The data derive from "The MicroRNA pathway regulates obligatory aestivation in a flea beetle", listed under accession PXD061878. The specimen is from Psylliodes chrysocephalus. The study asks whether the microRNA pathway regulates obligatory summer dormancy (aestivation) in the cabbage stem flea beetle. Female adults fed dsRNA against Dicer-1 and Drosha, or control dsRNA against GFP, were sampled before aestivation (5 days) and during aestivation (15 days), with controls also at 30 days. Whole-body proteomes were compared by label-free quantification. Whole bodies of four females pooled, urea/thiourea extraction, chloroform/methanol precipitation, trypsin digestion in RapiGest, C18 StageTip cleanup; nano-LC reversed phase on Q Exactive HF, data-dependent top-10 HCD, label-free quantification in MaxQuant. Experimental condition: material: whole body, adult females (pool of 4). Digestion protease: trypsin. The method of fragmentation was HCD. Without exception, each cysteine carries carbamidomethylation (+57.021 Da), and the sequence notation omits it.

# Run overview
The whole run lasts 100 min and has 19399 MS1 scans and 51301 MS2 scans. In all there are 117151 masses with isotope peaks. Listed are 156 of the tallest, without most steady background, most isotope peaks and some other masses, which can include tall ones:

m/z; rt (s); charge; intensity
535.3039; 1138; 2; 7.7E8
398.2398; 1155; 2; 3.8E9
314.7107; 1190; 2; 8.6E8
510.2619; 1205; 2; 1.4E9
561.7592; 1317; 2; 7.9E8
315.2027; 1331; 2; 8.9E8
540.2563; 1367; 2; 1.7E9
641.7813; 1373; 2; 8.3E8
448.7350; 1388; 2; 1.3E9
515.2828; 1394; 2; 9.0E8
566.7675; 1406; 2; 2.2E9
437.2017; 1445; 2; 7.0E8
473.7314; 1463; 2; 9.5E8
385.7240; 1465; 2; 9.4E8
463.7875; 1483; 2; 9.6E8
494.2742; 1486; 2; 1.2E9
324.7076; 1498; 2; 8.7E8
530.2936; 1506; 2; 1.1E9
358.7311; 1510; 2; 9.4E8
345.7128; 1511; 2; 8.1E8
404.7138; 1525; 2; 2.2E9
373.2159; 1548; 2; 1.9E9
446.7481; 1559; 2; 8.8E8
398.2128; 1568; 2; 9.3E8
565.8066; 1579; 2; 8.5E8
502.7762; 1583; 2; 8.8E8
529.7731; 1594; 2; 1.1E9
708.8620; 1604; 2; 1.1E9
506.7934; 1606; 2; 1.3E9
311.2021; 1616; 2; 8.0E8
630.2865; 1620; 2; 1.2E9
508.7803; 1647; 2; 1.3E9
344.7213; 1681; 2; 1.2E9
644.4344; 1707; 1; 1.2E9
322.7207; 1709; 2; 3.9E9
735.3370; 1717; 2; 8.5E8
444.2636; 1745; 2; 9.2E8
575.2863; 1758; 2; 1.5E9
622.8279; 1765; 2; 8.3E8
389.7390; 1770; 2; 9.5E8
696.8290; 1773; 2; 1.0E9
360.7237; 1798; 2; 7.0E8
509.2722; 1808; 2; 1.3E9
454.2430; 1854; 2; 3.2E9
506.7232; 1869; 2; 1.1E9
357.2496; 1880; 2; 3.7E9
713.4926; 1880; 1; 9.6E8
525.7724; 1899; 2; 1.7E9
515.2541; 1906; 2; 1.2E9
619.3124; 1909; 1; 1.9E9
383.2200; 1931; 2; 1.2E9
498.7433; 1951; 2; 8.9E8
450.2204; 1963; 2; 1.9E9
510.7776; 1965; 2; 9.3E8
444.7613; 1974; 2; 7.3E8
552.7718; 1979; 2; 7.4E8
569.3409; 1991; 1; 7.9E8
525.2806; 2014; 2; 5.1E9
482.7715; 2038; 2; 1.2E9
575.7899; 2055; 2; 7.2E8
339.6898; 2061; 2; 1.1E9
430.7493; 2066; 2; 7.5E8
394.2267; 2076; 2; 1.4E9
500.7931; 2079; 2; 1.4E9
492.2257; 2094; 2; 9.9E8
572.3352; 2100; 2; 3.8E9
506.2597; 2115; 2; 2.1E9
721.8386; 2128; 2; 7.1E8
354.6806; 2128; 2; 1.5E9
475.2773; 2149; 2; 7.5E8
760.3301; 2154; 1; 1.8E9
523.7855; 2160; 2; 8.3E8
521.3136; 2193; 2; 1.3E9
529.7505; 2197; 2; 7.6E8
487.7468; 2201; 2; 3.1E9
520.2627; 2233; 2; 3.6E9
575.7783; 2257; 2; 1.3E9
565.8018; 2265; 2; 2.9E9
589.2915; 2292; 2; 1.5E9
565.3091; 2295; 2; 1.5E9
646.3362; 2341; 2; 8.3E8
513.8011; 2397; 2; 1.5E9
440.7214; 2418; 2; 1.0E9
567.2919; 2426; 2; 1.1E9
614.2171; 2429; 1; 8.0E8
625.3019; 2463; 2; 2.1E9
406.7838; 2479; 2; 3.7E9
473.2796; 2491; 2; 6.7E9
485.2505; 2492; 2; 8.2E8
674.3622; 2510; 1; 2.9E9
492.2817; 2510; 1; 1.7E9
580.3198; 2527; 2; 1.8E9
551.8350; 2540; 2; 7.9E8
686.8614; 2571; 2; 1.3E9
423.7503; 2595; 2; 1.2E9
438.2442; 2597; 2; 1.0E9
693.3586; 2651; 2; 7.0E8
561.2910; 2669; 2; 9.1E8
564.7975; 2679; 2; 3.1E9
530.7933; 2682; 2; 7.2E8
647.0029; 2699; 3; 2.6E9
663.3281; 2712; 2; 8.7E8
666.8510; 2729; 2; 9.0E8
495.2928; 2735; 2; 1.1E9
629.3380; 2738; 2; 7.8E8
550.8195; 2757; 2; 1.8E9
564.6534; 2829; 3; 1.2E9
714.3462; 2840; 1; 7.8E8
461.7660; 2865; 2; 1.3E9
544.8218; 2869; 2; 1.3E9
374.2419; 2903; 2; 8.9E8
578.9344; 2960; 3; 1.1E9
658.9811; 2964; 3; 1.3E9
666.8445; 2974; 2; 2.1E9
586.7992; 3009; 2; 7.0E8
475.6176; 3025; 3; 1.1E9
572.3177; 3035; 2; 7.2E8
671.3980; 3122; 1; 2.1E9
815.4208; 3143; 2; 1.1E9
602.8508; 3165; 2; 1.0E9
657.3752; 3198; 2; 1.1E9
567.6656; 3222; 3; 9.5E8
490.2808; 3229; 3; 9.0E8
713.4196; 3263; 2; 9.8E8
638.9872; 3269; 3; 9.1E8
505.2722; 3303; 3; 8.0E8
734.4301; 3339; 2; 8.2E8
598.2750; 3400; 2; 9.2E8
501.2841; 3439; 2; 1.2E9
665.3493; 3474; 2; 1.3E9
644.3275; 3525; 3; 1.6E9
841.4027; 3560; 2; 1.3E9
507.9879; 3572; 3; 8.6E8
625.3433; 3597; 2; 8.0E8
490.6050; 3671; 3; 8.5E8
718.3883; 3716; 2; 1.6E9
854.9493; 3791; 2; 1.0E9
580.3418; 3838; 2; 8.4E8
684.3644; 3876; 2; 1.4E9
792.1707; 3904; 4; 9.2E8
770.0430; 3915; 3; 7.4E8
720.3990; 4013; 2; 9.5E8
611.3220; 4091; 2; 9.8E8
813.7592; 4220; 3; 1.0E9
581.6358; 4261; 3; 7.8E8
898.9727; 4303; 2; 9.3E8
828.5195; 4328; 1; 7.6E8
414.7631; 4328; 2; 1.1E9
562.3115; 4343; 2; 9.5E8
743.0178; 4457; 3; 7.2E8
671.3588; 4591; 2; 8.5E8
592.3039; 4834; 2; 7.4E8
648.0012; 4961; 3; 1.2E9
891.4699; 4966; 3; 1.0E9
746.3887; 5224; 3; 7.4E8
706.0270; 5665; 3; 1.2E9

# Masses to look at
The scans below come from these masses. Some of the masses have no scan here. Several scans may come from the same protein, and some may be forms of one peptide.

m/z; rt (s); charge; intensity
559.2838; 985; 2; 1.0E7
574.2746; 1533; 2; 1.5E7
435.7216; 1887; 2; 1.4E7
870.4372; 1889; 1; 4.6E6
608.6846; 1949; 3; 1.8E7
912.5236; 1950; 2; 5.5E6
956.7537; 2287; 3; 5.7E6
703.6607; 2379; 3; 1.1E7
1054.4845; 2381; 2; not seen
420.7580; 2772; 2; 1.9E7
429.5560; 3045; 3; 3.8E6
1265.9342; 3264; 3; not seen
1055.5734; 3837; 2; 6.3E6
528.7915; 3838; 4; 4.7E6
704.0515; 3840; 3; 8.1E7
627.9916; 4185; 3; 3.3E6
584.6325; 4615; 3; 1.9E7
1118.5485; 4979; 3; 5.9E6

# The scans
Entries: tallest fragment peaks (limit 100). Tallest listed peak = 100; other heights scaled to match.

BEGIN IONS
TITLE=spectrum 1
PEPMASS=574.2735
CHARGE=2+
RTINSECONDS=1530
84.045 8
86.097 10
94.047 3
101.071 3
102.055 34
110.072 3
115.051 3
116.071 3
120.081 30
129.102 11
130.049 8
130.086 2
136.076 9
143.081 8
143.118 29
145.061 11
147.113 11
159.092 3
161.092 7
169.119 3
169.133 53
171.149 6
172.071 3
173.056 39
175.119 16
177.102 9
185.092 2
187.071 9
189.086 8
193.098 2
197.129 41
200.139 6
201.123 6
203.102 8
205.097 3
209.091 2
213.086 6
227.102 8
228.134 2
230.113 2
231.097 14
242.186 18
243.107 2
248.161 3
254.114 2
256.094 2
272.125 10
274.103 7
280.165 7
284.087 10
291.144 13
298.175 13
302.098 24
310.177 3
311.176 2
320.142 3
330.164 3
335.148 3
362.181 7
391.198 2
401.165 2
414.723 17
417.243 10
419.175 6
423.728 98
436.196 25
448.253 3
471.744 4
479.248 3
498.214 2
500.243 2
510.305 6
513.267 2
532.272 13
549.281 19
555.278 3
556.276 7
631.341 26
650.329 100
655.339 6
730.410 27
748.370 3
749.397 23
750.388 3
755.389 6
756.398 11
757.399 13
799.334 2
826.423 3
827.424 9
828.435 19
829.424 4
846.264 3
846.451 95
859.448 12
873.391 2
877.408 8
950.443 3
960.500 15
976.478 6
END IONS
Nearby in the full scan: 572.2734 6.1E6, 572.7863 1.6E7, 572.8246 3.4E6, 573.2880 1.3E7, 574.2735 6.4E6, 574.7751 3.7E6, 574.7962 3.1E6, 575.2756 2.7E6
Matched peaks: 84.05: imm E-H2O | 86.10: imm L/I | 102.06: imm E | 145.06: a2 | 169.13: int(PV-CO) | 173.06: b2 | 175.12: y1 | 187.07: int(GE) | 197.13: int(PV) | 201.12: int(VT) | 209.09: int(EP-H2O) | 227.10: int(EP) | 274.10: a3 | 280.17: int(PVT-H2O) | 284.09: b3-H2O | 298.18: int(PVT) | 302.10: b3 | 335.15: y2 | 414.72: y7-H2O++ | 419.18: y3-NH3 | 423.73: y7++ | 436.20: y3 | 479.25: y8-H2O++ | 498.21: b5 | 549.28: y4 | 650.33: y5 | 749.40: y6 | 828.44: y7-H2O | 829.42: y7-NH3 | 846.45: y7
Ranked matches: {"DGEPVTLTCR": "high, 99%"}
Source protein: non-specific serine/threonine protein kinase (PSYICH_LOCUS4557, A0A9P0CR31)

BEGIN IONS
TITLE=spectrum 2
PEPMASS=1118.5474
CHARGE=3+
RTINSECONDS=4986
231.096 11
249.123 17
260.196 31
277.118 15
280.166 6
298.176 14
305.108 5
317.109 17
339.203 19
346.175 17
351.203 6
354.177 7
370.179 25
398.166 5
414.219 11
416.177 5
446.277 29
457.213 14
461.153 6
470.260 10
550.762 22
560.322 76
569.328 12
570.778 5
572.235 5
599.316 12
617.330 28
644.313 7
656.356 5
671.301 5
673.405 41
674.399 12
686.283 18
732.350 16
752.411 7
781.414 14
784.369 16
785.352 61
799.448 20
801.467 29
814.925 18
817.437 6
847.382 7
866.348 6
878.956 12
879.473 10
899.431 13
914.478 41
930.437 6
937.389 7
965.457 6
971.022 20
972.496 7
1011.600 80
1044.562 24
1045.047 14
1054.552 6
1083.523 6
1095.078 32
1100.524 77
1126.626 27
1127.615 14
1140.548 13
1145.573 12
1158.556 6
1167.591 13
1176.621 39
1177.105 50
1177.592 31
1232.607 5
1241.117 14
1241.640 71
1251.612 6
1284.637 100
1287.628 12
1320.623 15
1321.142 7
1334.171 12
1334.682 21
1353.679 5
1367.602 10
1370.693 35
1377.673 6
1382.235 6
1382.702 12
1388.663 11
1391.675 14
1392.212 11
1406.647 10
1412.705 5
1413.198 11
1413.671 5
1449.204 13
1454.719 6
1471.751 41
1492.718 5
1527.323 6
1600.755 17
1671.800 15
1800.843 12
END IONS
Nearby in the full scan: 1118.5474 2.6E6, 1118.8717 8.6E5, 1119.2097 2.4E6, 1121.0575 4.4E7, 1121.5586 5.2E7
Matched peaks: 249.12: b2 | 260.20: y2 | 280.17: int(PIS-H2O) | 298.18: int(PIS) | 339.20: int(PLQ) | 346.18: b3 | 446.28: y3 | 461.15: int(TEDD) | 470.26: int(PISAT) | 560.32: y4 | 569.33: int(PISATV) | 599.32: b6-H2O | 617.33: b6 | 673.41: y5 | 752.41: int(PLQINW) | 799.45: b8-H2O | 801.47: y6 | 817.44: b8 | 965.46: y16-H2O++ | 1011.60: y8 | 1126.63: y9 | 1241.64: y10 | 1287.63: b14-H2O | 1353.68: y11-NH3 | 1370.69: y11 | 1388.66: b15-H2O | 1454.72: y12-NH3 | 1471.75: y12 | 1600.76: y13 | 1671.80: y14 | 1800.84: y15
Ranked matches: {"TFPISATVSGGESATFEAETEDDPLQINWLK": "fairly high, 90%"}
Source protein: non-specific serine/threonine protein kinase (PSYICH_LOCUS4557, A0A9P0CR31)

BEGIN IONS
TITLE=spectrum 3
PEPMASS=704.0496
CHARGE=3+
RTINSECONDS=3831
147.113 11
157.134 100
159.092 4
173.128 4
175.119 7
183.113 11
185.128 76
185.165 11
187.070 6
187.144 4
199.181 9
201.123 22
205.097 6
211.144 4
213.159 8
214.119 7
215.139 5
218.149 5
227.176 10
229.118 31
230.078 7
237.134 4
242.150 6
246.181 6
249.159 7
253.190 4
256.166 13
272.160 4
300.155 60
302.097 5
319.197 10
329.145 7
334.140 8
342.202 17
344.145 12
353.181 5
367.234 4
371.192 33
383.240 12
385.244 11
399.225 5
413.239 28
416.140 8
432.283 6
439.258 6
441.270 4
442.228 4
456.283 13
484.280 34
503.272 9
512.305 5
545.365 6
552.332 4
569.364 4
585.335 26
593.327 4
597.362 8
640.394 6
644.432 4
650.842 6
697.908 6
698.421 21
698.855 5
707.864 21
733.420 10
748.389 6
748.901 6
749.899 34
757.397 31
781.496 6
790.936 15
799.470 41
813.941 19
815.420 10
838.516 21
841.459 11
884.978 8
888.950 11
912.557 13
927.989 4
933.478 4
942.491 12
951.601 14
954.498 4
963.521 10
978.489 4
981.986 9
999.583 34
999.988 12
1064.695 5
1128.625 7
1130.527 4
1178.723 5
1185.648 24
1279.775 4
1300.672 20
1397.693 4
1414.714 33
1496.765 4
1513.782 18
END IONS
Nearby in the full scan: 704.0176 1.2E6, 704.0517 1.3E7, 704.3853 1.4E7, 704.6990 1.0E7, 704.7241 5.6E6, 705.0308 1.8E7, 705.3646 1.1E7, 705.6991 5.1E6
Matched peaks: 147.11: y1 | 157.13: a2 | 173.13: int(SL-CO) | 183.11: int(SL-H2O) | 185.13: b2 | 185.17: int(IV-CO) | 187.07: int(AD) | 187.14: int(LT-CO) | 199.18: int(LI-CO) | 201.12: int(SL) | 213.16: int(IV) | 214.12: int(VN) | 215.14: int(LT) | 227.18: int(LI) | 229.12: int(DL) | 230.08: int(ND) | 237.13: int(HV) | 246.18: y2 | 256.17: b3 | 300.16: int(LAD) | 302.10: int(DGE) | 329.15: int(VND) | 342.20: int(DLI) | 353.18: b4-H2O | 371.19: b4 | 383.24: y3 | 413.24: int(LADL) | 416.14: int(NDGE) | 441.27: int(DLIV) | 442.23: int(IVND) | 456.28: a5 | 484.28: b5 | 569.36: a6 | 585.34: y5 | 593.33: y11++ | 597.36: b6 | 650.84: y12++ | 698.42: y6 | 698.86: y13-H2O++ | 707.86: y13++ | 748.39: y14-H2O++ | 757.40: y14++ | 799.47: y7 | 813.94: y15++ | 912.56: y8 | 927.99: y17++ | 954.50: y18-H2O++ | 963.52: y18++ | 999.58: y9 | 1128.63: y10 | 1185.65: y11 | 1300.67: y12 | 1397.69: y13-NH3 | 1414.71: y13 | 1496.77: y14-NH3 | 1513.78: y14
Ranked matches: {"ALADLIVNDGESLTLTTHVK": "high, 99%"}
Source protein: non-specific serine/threonine protein kinase (PSYICH_LOCUS4557, A0A9P0CR31)

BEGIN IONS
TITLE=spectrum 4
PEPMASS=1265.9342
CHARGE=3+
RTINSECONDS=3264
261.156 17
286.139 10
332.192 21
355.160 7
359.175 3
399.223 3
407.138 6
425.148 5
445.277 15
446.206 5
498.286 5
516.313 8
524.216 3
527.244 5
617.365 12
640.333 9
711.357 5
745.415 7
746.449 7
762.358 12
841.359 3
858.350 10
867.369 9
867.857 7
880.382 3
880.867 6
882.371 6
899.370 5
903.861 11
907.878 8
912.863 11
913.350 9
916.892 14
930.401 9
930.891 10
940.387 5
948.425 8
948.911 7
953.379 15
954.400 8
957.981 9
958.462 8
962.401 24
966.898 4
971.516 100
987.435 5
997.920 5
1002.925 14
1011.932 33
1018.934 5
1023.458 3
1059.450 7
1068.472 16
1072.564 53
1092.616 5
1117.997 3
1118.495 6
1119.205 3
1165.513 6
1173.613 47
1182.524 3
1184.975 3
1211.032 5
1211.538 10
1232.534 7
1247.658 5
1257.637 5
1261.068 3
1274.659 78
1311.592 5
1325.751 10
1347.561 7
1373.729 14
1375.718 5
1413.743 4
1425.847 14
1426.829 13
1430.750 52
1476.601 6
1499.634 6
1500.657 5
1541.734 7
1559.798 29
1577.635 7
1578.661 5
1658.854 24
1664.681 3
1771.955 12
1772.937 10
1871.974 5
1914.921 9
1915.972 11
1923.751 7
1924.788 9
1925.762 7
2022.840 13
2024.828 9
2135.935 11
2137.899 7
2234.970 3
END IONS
Matched peaks: 261.16: y2 | 286.14: int(VEG) | 332.19: y3 | 355.16: int(PEQ) | 359.18: int(CVV) | 399.22: int(IVEG) | 407.14: b3-H2O | 425.15: b3 | 445.28: y4 | 446.21: int(SCVV) | 516.31: y5 | 524.22: b4 | 527.24: int(PEQTA) | 617.37: y6 | 640.33: int(PEQTAL) | 745.42: y7 | 903.86: b16-H2O++ | 912.86: b16++ | 953.38: b17-H2O++ | 962.40: b17++ | 971.52: y9 | 1002.93: b18-H2O++ | 1011.93: b18++ | 1059.45: b19-H2O++ | 1068.47: b19++ | 1072.56: y10 | 1118.00: b20++ | 1118.50: b20++ isotope | 1173.61: y11 | 1182.52: b21++ | 1211.03: b22++ | 1211.54: b22++ isotope | 1232.53: b11 | 1257.64: y12-NH3 | 1274.66: y12 | 1347.56: b12 | 1373.73: y13 | 1430.75: y14 | 1476.60: b13 | 1559.80: y15 | 1577.64: b14 | 1658.85: y16 | 1664.68: b15 | 1771.96: y17 | 2022.84: b18 | 2135.94: b19 | 2234.97: b20
Ranked matches: {"YTCVATNEHGVDETSCVVIVEGVTTTPEQTALANK picked at isotope +2": "high, 99%"}
Source protein: non-specific serine/threonine protein kinase (PSYICH_LOCUS4557, A0A9P0CR31)

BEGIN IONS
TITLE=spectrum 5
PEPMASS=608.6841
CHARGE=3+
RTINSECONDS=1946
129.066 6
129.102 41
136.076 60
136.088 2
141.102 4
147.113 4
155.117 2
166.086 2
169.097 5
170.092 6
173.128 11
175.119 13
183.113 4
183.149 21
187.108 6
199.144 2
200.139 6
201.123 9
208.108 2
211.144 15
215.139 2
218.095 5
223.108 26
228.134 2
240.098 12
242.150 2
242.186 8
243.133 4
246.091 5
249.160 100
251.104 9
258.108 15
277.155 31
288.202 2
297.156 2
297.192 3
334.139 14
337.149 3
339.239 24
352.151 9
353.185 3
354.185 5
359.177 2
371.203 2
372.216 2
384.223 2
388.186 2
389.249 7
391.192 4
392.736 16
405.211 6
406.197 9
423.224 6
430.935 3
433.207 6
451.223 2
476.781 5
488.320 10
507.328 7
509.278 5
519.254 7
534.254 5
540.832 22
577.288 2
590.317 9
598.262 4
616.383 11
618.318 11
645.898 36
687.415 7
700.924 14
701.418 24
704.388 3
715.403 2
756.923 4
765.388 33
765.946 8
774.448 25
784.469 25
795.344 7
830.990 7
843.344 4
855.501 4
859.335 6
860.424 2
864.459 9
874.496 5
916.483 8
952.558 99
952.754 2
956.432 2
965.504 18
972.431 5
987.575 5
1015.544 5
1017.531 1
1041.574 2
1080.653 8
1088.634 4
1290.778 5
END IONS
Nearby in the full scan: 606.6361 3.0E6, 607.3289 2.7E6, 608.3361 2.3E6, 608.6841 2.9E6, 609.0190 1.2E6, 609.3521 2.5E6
Matched peaks: 136.08: imm Y | 141.10: int(PA-CO) | 169.10: int(PA) | 173.13: int(VT-CO) | 175.12: y1 | 183.11: int(VT-H2O) | 183.15: int(PI-CO) | 200.14: int(QV-CO) | 201.12: int(VT) | 211.14: int(PI) | 215.14: int(TI) | 228.13: int(QV) | 240.10: int(EQ-H2O) | 242.19: int(IK) | 243.13: int(IE) | 249.16: a2 | 258.11: int(EQ) | 277.16: b2 | 288.20: y2 | 297.16: int(PAQ) | 297.19: int(KPA) | 339.24: int(PIK) | 384.22: y7-NH3++ | 388.19: b3-H2O | 389.25: y3 | 392.74: y7++ | 406.20: b3 | 476.78: y9++ | 488.32: y4 | 507.33: int(PIKPA) | 534.25: b4 | 540.83: y10++ | 616.38: y5 | 645.90: y12++ | 687.42: y6 | 700.92: y13-H2O++ | 701.42: y13-NH3++ | 765.95: y14-NH3++ | 774.45: y14++ | 784.47: y7 | 830.99: y15++ | 855.50: y8 | 952.56: y9 | 1080.65: y10 | 1290.78: y12
Ranked matches: {"YIEQPIKPAPAQVTIR": "high, 99%"}
Source protein: non-specific serine/threonine protein kinase (PSYICH_LOCUS4557, A0A9P0CR31)

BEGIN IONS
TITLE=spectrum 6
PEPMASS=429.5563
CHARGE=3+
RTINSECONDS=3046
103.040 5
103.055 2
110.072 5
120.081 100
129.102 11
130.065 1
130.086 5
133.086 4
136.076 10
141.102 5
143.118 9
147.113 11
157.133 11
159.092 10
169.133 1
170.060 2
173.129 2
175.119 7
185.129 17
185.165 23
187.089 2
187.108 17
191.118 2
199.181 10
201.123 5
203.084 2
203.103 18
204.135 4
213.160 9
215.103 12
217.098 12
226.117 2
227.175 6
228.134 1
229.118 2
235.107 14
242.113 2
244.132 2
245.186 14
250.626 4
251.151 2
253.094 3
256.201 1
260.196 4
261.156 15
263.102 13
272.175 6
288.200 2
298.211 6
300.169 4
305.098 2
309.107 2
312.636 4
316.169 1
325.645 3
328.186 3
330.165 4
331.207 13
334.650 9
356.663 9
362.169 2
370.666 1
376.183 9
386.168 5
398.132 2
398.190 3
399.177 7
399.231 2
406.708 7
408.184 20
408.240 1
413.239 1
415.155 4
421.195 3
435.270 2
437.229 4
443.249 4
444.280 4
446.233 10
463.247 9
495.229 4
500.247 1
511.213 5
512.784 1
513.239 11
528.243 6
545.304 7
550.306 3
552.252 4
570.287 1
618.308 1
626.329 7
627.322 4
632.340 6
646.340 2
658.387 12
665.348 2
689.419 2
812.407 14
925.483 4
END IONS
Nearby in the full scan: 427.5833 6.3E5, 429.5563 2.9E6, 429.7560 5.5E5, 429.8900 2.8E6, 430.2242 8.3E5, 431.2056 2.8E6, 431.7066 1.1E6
Matched peaks: 110.07: imm H | 120.08: imm F | 129.10: y1-H2O | 130.09: y1-NH3 | 147.11: y1 | 159.09: imm W | 235.11: a2 | 244.13: y2-NH3 | 261.16: y2 | 263.10: b2 | 328.19: int(DVI) | 362.17: b3 | 376.18: y3 | 398.19: y6-NH3++ | 406.71: y6++ | 437.23: int(WLH) | 463.25: y7++ | 495.23: y4-H2O | 512.78: y8++ | 513.24: y4 | 570.29: y9++ | 626.33: y5 | 812.41: y6 | 925.48: y7
Ranked matches: {"FDVIWLHN(deam)NK": "high, 98%"}
Source protein: non-specific serine/threonine protein kinase (PSYICH_LOCUS4557, A0A9P0CR31)

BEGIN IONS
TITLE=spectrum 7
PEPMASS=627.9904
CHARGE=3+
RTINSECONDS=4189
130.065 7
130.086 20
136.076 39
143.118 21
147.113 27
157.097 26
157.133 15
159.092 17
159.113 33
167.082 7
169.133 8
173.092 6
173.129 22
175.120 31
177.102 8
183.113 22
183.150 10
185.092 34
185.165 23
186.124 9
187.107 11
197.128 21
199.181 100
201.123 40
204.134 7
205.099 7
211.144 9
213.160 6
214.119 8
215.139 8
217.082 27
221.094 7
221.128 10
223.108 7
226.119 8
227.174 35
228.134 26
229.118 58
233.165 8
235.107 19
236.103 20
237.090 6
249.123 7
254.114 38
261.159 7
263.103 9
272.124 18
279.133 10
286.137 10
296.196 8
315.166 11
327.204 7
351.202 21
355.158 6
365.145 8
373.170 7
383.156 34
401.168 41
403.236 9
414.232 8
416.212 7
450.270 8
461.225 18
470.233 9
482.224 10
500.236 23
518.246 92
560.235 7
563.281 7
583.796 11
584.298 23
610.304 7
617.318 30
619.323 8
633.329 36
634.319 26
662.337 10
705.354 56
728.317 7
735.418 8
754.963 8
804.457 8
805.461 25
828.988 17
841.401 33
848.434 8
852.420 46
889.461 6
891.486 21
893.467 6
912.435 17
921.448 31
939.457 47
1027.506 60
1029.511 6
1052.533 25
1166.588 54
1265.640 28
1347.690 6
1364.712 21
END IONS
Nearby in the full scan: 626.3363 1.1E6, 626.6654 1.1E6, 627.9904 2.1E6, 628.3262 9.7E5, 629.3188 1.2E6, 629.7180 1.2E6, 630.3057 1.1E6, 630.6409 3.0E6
Matched peaks: 186.12: b2 | 229.12: y2-H2O | 254.11: int(PSS-H2O) | 272.12: int(PSS) | 296.20: int(VVP) | 315.17: b3 | 327.20: int(LNV) | 401.17: int(PSSE) | 414.23: int(SLNV) | 416.21: b4 | 461.23: b9-H2O++ | 470.23: b9++ | 500.24: y5-H2O | 518.25: y5 | 563.28: b5 | 583.80: b11++ | 617.32: y6 | 633.33: b12++ | 634.32: b6 | 705.35: b7 | 852.42: b8 | 921.45: b9-H2O | 939.46: b9 | 1052.53: b10 | 1166.59: b11 | 1265.64: b12 | 1347.69: b13-NH3 | 1364.71: b13
Ranked matches: {"KGETFAAFSLNVVPSSEV": "high, 99%"}
Source protein: non-specific serine/threonine protein kinase (PSYICH_LOCUS4557, A0A9P0CR31)

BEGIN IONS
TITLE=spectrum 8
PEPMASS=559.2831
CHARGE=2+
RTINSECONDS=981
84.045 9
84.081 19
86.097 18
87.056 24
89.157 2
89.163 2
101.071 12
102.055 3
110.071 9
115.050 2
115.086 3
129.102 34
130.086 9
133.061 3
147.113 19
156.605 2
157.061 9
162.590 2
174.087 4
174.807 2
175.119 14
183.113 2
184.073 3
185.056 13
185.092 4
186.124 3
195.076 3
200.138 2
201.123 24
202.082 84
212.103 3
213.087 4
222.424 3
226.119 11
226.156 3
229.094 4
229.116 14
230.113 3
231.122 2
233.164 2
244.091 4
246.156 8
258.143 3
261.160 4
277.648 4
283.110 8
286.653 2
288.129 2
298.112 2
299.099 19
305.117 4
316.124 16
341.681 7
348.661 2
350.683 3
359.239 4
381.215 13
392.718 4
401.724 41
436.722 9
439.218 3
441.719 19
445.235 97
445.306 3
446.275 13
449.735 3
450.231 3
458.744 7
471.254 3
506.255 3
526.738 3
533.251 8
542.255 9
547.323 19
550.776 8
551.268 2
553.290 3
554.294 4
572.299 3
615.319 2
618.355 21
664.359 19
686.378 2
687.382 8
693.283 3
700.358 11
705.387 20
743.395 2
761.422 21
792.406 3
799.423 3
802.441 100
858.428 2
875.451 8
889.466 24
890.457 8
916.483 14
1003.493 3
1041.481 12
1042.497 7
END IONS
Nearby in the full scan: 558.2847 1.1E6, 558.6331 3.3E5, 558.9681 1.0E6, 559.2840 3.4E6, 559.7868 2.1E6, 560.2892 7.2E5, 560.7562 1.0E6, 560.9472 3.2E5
Matched peaks: 86.10: imm L/I | 87.06: imm N | 174.09: a2 | 175.12: y1 | 183.11: int(SL-H2O) | 184.07: b2-H2O | 185.06: b2-NH3 | 185.09: int(PS) | 201.12: int(SL) | 202.08: b2 | 212.10: int(NP) | 229.09: int(NN) | 246.16: y2 | 288.13: a3 | 298.11: b3-H2O | 299.10: b3-NH3 | 316.12: b3 | 359.24: y3 | 392.72: y8-H2O++ | 401.72: y8++ | 446.28: y4 | 449.74: y9-H2O++ | 450.23: y9-NH3++ | 458.74: y9++ | 547.32: y5 | 550.78: prec-NH3++ | 618.36: y6 | 687.38: y7-H2O | 705.39: y7 | 802.44: y8 | 916.48: y9
Ranked matches: {"SNNPSATSLAR": "high, 99%"}
Source protein: non-specific serine/threonine protein kinase (PSYICH_LOCUS4557, A0A9P0CR31)

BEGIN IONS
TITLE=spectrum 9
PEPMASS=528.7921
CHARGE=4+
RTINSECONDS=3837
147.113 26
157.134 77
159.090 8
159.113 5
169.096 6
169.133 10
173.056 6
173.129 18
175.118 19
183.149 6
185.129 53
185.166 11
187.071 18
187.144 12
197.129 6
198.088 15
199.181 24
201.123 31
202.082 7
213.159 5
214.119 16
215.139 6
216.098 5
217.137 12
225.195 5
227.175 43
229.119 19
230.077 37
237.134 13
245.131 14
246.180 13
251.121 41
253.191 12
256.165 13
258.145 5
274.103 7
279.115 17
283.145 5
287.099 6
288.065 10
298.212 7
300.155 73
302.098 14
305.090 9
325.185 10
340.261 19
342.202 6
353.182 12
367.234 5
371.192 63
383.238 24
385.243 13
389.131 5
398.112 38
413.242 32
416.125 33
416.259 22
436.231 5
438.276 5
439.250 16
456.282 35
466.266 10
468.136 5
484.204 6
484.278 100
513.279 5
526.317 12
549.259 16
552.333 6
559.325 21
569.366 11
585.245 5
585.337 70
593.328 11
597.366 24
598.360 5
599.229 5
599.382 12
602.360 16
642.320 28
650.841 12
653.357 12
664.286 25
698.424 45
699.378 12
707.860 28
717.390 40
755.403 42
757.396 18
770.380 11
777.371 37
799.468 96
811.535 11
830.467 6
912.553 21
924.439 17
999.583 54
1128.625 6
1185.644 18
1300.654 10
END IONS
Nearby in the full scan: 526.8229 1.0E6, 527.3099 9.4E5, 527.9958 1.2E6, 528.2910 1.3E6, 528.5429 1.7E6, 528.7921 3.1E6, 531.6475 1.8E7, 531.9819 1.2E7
Matched peaks: 147.11: y1 | 157.13: a2 | 173.06: int(DG) | 173.13: int(SL-CO) | 185.13: b2 | 185.17: int(IV-CO) | 187.07: int(AD) | 187.14: int(LT-CO) | 197.13: int(LT-H2O) | 199.18: int(LI-CO) | 201.12: int(SL) | 202.08: int(ND-CO) | 213.16: int(IV) | 214.12: int(VN) | 215.14: int(LT) | 227.18: int(LI) | 229.12: int(DL) | 230.08: int(ND) | 237.13: int(HV) | 246.18: y2 | 256.17: b3 | 274.10: int(GES) | 287.10: int(NDG) | 300.16: int(LAD) | 302.10: int(DGE) | 342.20: int(DLI) | 353.18: b4-H2O | 371.19: b4 | 383.24: y3 | 389.13: int(DGES) | 413.24: int(LADL) | 456.28: a5 | 466.27: b5-H2O | 484.28: b5 | 569.37: a6 | 585.34: y5 | 593.33: y11++ | 597.37: b6 | 642.32: y12-NH3++ | 650.84: y12++ | 698.42: y6 | 707.86: y13++ | 757.40: y14++ | 799.47: y7 | 912.55: y8 | 999.58: y9 | 1128.63: y10 | 1185.64: y11
Ranked matches: {"ALADLIVNDGESLTLTTHVK picked at isotope +2": "high, 99%"}
Source protein: non-specific serine/threonine protein kinase (PSYICH_LOCUS4557, A0A9P0CR31)

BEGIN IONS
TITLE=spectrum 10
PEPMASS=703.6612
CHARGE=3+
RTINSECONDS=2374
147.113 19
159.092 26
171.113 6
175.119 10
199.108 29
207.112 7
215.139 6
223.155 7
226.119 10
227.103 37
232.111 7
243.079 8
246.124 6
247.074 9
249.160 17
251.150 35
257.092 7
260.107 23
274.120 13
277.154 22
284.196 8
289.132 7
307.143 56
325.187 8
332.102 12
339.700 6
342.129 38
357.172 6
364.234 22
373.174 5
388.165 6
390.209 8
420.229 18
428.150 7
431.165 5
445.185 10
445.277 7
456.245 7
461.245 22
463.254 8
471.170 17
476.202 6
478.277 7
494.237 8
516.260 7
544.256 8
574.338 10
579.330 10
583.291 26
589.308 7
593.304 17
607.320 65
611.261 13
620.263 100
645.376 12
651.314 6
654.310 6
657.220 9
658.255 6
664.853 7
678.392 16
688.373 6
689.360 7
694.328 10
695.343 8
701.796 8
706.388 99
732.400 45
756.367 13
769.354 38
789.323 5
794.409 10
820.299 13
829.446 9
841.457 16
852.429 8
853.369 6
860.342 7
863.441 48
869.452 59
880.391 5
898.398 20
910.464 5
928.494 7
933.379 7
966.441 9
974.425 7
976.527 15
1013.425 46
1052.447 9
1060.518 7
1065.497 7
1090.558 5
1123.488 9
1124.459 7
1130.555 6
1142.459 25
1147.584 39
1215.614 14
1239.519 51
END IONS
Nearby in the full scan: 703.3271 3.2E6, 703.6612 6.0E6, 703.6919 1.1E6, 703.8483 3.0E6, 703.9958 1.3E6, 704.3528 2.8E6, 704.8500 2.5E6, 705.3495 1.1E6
Matched peaks: 147.11: y1 | 199.11: int(PE-CO) | 223.16: a2 | 227.10: int(PE) | 249.16: int(YI-CO) | 251.15: b2 | 274.12: int(IC) | 277.15: int(YI) | 289.13: y2-H2O | 307.14: y2 | 342.13: int(PED) | 364.23: b3 | 420.23: y3 | 456.25: int(INEV) | 471.17: int(PEDE) | 478.28: b4 | 494.24: int(HINE) | 583.29: y4 | 589.31: b5-H2O | 607.32: b5 | 611.26: y10-H2O++ | 620.26: y10++ | 678.39: a6 | 688.37: b6-H2O | 689.36: b6-NH3 | 694.33: y5-H2O | 701.80: y11++ | 706.39: b6 | 769.35: y6 | 841.46: a7 | 852.43: b7-NH3 | 869.45: b7 | 880.39: y7-H2O | 898.40: y7 | 1013.43: y8 | 1124.46: y9-H2O | 1142.46: y9 | 1239.52: y10
Ranked matches: {"LHINEVYPEDEGEYICK picked at isotope +1": "high, 99%"}
Source protein: non-specific serine/threonine protein kinase (PSYICH_LOCUS4557, A0A9P0CR31)

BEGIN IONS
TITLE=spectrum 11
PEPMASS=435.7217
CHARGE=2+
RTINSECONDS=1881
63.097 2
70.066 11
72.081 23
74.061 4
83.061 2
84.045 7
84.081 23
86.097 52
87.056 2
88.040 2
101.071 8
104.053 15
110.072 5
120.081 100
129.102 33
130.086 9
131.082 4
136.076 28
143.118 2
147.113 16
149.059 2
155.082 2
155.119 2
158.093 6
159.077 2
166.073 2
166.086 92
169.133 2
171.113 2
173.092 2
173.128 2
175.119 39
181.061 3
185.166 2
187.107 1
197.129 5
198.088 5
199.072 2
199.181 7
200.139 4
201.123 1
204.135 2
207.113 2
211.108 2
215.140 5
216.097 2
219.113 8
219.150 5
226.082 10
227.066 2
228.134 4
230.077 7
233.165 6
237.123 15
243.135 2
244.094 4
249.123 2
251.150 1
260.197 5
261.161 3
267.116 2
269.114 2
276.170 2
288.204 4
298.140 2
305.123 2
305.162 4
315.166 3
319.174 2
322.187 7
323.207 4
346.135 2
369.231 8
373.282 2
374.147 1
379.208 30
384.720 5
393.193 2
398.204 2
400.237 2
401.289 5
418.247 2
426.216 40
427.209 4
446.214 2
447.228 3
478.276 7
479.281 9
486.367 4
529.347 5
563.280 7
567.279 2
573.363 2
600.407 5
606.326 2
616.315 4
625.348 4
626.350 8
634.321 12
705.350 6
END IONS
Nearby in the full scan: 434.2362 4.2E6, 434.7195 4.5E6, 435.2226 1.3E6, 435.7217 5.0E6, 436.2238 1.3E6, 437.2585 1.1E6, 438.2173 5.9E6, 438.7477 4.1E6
Against scan 7, the neutral mass is about 1011.52 Da lighter. Shared peaks include scan 7's b3, b5, b6 and b7.
Matched peaks: 74.06: imm T | 84.05: imm E-H2O | 84.08: imm K-NH3 | 120.08: imm F | 166.09: y1 | 219.11: y2-H2O | 237.12: y2 | 298.14: b3-NH3 | 315.17: b3 | 398.20: b4-H2O | 427.21: prec-NH3++ | 563.28: b5 | 606.33: a6 | 616.32: b6-H2O | 634.32: b6 | 705.35: b7
Ranked matches: {"KGETFAAF": "fairly high, 90%"}
Source protein: non-specific serine/threonine protein kinase (PSYICH_LOCUS4557, A0A9P0CR31)

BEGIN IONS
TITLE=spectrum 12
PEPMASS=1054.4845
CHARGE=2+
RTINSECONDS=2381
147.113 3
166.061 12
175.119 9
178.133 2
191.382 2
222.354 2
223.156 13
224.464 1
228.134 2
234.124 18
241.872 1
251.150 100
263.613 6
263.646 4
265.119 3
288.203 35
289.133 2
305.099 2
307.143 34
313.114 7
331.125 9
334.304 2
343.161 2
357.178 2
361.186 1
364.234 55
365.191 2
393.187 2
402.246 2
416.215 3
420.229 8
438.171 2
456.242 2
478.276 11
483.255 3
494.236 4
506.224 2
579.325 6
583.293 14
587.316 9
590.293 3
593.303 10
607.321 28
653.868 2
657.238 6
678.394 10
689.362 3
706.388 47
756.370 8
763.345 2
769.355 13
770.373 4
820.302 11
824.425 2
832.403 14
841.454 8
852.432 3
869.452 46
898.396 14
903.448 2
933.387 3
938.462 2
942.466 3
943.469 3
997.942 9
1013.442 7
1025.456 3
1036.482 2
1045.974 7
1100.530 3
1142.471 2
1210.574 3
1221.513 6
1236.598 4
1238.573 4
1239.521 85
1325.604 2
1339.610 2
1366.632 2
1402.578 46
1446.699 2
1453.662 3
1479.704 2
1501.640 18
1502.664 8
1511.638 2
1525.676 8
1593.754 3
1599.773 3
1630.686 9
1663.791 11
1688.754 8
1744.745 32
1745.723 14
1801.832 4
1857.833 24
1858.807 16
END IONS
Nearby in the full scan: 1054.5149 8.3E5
Matched peaks: 147.11: y1 | 223.16: a2 | 228.13: int(IN) | 251.15: b2 | 289.13: y2-H2O | 307.14: y2 | 343.16: int(NEV) | 357.18: int(INE) | 364.23: b3 | 365.19: int(HIN) | 420.23: y3 | 478.28: b4 | 494.24: int(HINE) | 506.22: int(NEVY) | 579.33: a5 | 583.29: y4 | 590.29: b5-NH3 | 607.32: b5 | 657.24: int(PEDEGE) | 678.39: a6 | 689.36: b6-NH3 | 706.39: b6 | 763.35: b13++ | 769.36: y6 | 841.45: a7 | 852.43: b7-NH3 | 869.45: b7 | 898.40: y7 | 997.94: y16++ | 1045.97: prec-NH3++ | 1142.47: y9 | 1210.57: b10 | 1221.51: y10-H2O | 1239.52: y10 | 1339.61: b11 | 1402.58: y11 | 1501.64: y12 | 1525.68: b13 | 1630.69: y13 | 1688.75: b14 | 1744.75: y14 | 1801.83: b15 | 1857.83: y15
Ranked matches: {"LHINEVYPEDEGEYICK": "high, 99%"}
Source protein: non-specific serine/threonine protein kinase (PSYICH_LOCUS4557, A0A9P0CR31)

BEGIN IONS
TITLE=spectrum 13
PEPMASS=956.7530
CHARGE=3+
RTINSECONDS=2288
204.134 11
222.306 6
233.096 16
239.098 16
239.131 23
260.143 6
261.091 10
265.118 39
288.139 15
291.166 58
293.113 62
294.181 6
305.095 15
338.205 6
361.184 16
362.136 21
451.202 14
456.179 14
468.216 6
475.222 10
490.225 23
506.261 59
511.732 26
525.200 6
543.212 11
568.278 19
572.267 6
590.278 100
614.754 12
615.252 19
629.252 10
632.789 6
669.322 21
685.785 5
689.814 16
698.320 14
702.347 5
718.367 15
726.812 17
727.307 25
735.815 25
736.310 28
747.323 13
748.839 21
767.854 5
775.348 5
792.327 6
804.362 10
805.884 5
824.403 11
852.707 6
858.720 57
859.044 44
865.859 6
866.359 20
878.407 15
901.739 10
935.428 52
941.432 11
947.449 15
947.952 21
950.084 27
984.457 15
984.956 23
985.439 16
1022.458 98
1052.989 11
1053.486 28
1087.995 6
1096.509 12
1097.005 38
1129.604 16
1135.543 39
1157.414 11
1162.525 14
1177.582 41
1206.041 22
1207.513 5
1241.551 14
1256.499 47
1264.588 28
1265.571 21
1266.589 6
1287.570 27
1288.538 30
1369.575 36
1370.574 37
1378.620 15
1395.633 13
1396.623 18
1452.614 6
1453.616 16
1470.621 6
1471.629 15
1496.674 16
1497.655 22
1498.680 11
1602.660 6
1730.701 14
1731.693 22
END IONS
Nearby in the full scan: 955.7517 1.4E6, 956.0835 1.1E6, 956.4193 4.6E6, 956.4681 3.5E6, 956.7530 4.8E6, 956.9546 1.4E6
Matched peaks: 204.13: y2 | 233.10: int(TM) | 261.09: int(ME) | 265.12: a2 | 291.17: y3 | 293.11: b2 | 362.14: int(TME) | 456.18: b3 | 468.22: y9++ | 475.22: y5-H2O | 511.73: y10++ | 525.20: b4-H2O | 543.21: b4 | 568.28: y11++ | 572.27: y6-H2O | 590.28: y6 | 632.79: y12++ | 698.32: y13++ | 718.37: y7 | 726.81: b13-H2O++ | 735.82: b13++ | 736.31: b13++ isotope | 748.84: y14++ | 792.33: b14-H2O++ | 865.86: b15++ | 866.36: b15++ isotope | 878.41: y8 | 935.43: y9 | 950.08: prec-NH3+++ | 984.46: y19++ | 984.96: y19++ isotope | 1022.46: y10 | 1052.99: y20++ | 1053.49: y20++ isotope | 1088.00: y21-NH3++ | 1096.51: y21++ | 1097.01: y21++ isotope | 1135.54: y11 | 1157.41: b10 | 1256.50: b11 | 1264.59: y12 | 1369.58: b12 | 1370.57: b12 isotope | 1395.63: y13 | 1452.61: b13-H2O | 1453.62: b13-H2O isotope | 1470.62: b13 | 1471.63: b13 isotope | 1496.67: y14 | 1730.70: b15 | 1731.69: b15 isotope
Ranked matches: {"YEYSMSHSDGVITMEISGCKPSDSGK picked at isotope +3": "high, 99%"}
Source protein: non-specific serine/threonine protein kinase (PSYICH_LOCUS4557, A0A9P0CR31)

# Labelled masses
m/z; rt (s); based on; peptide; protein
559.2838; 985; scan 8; SNNPSATSLAR; non-specific serine/threonine protein kinase (A0A9P0CR31)
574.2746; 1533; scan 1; DGEPVTLTCR; non-specific serine/threonine protein kinase (A0A9P0CR31)
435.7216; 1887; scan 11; KGETFAAF; non-specific serine/threonine protein kinase (A0A9P0CR31)
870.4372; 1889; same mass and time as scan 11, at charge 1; KGETFAAF; non-specific serine/threonine protein kinase (A0A9P0CR31)
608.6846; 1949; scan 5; YIEQPIKPAPAQVTIR; non-specific serine/threonine protein kinase (A0A9P0CR31)
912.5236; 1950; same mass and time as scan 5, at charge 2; YIEQPIKPAPAQVTIR; non-specific serine/threonine protein kinase (A0A9P0CR31)
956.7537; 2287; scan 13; YEYSMSHSDGVITMEISGCKPSDSGK picked at isotope +3; non-specific serine/threonine protein kinase (A0A9P0CR31)
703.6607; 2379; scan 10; LHINEVYPEDEGEYICK picked at isotope +1; non-specific serine/threonine protein kinase (A0A9P0CR31)
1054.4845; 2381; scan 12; LHINEVYPEDEGEYICK; non-specific serine/threonine protein kinase (A0A9P0CR31)
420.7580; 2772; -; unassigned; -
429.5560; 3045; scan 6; FDVIWLHN(deam)NK; non-specific serine/threonine protein kinase (A0A9P0CR31)
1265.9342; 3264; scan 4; YTCVATNEHGVDETSCVVIVEGVTTTPEQTALANK picked at isotope +2; non-specific serine/threonine protein kinase (A0A9P0CR31)
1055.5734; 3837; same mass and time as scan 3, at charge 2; ALADLIVNDGESLTLTTHVK; non-specific serine/threonine protein kinase (A0A9P0CR31)
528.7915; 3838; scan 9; ALADLIVNDGESLTLTTHVK picked at isotope +2; non-specific serine/threonine protein kinase (A0A9P0CR31)
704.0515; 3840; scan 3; ALADLIVNDGESLTLTTHVK; non-specific serine/threonine protein kinase (A0A9P0CR31)
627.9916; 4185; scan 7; KGETFAAFSLNVVPSSEV; non-specific serine/threonine protein kinase (A0A9P0CR31)
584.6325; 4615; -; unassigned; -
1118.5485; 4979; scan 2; TFPISATVSGGESATFEAETEDDPLQINWLK; non-specific serine/threonine protein kinase (A0A9P0CR31)

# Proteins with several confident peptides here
- Scans 1, 2, 3, 4, 5, 6, 7, 8, 9, 10, 11, 12 and 13: 11 peptides of non-specific serine/threonine protein kinase (PSYICH_LOCUS4557, A0A9P0CR31). These scans cover residues 8435-8495, 8504-8519, 8544-8554, 8607-8626, 8659-8675, 8723-8732, 8739-8748, 8813-8843 and 8887-8904 of its 8904 residues.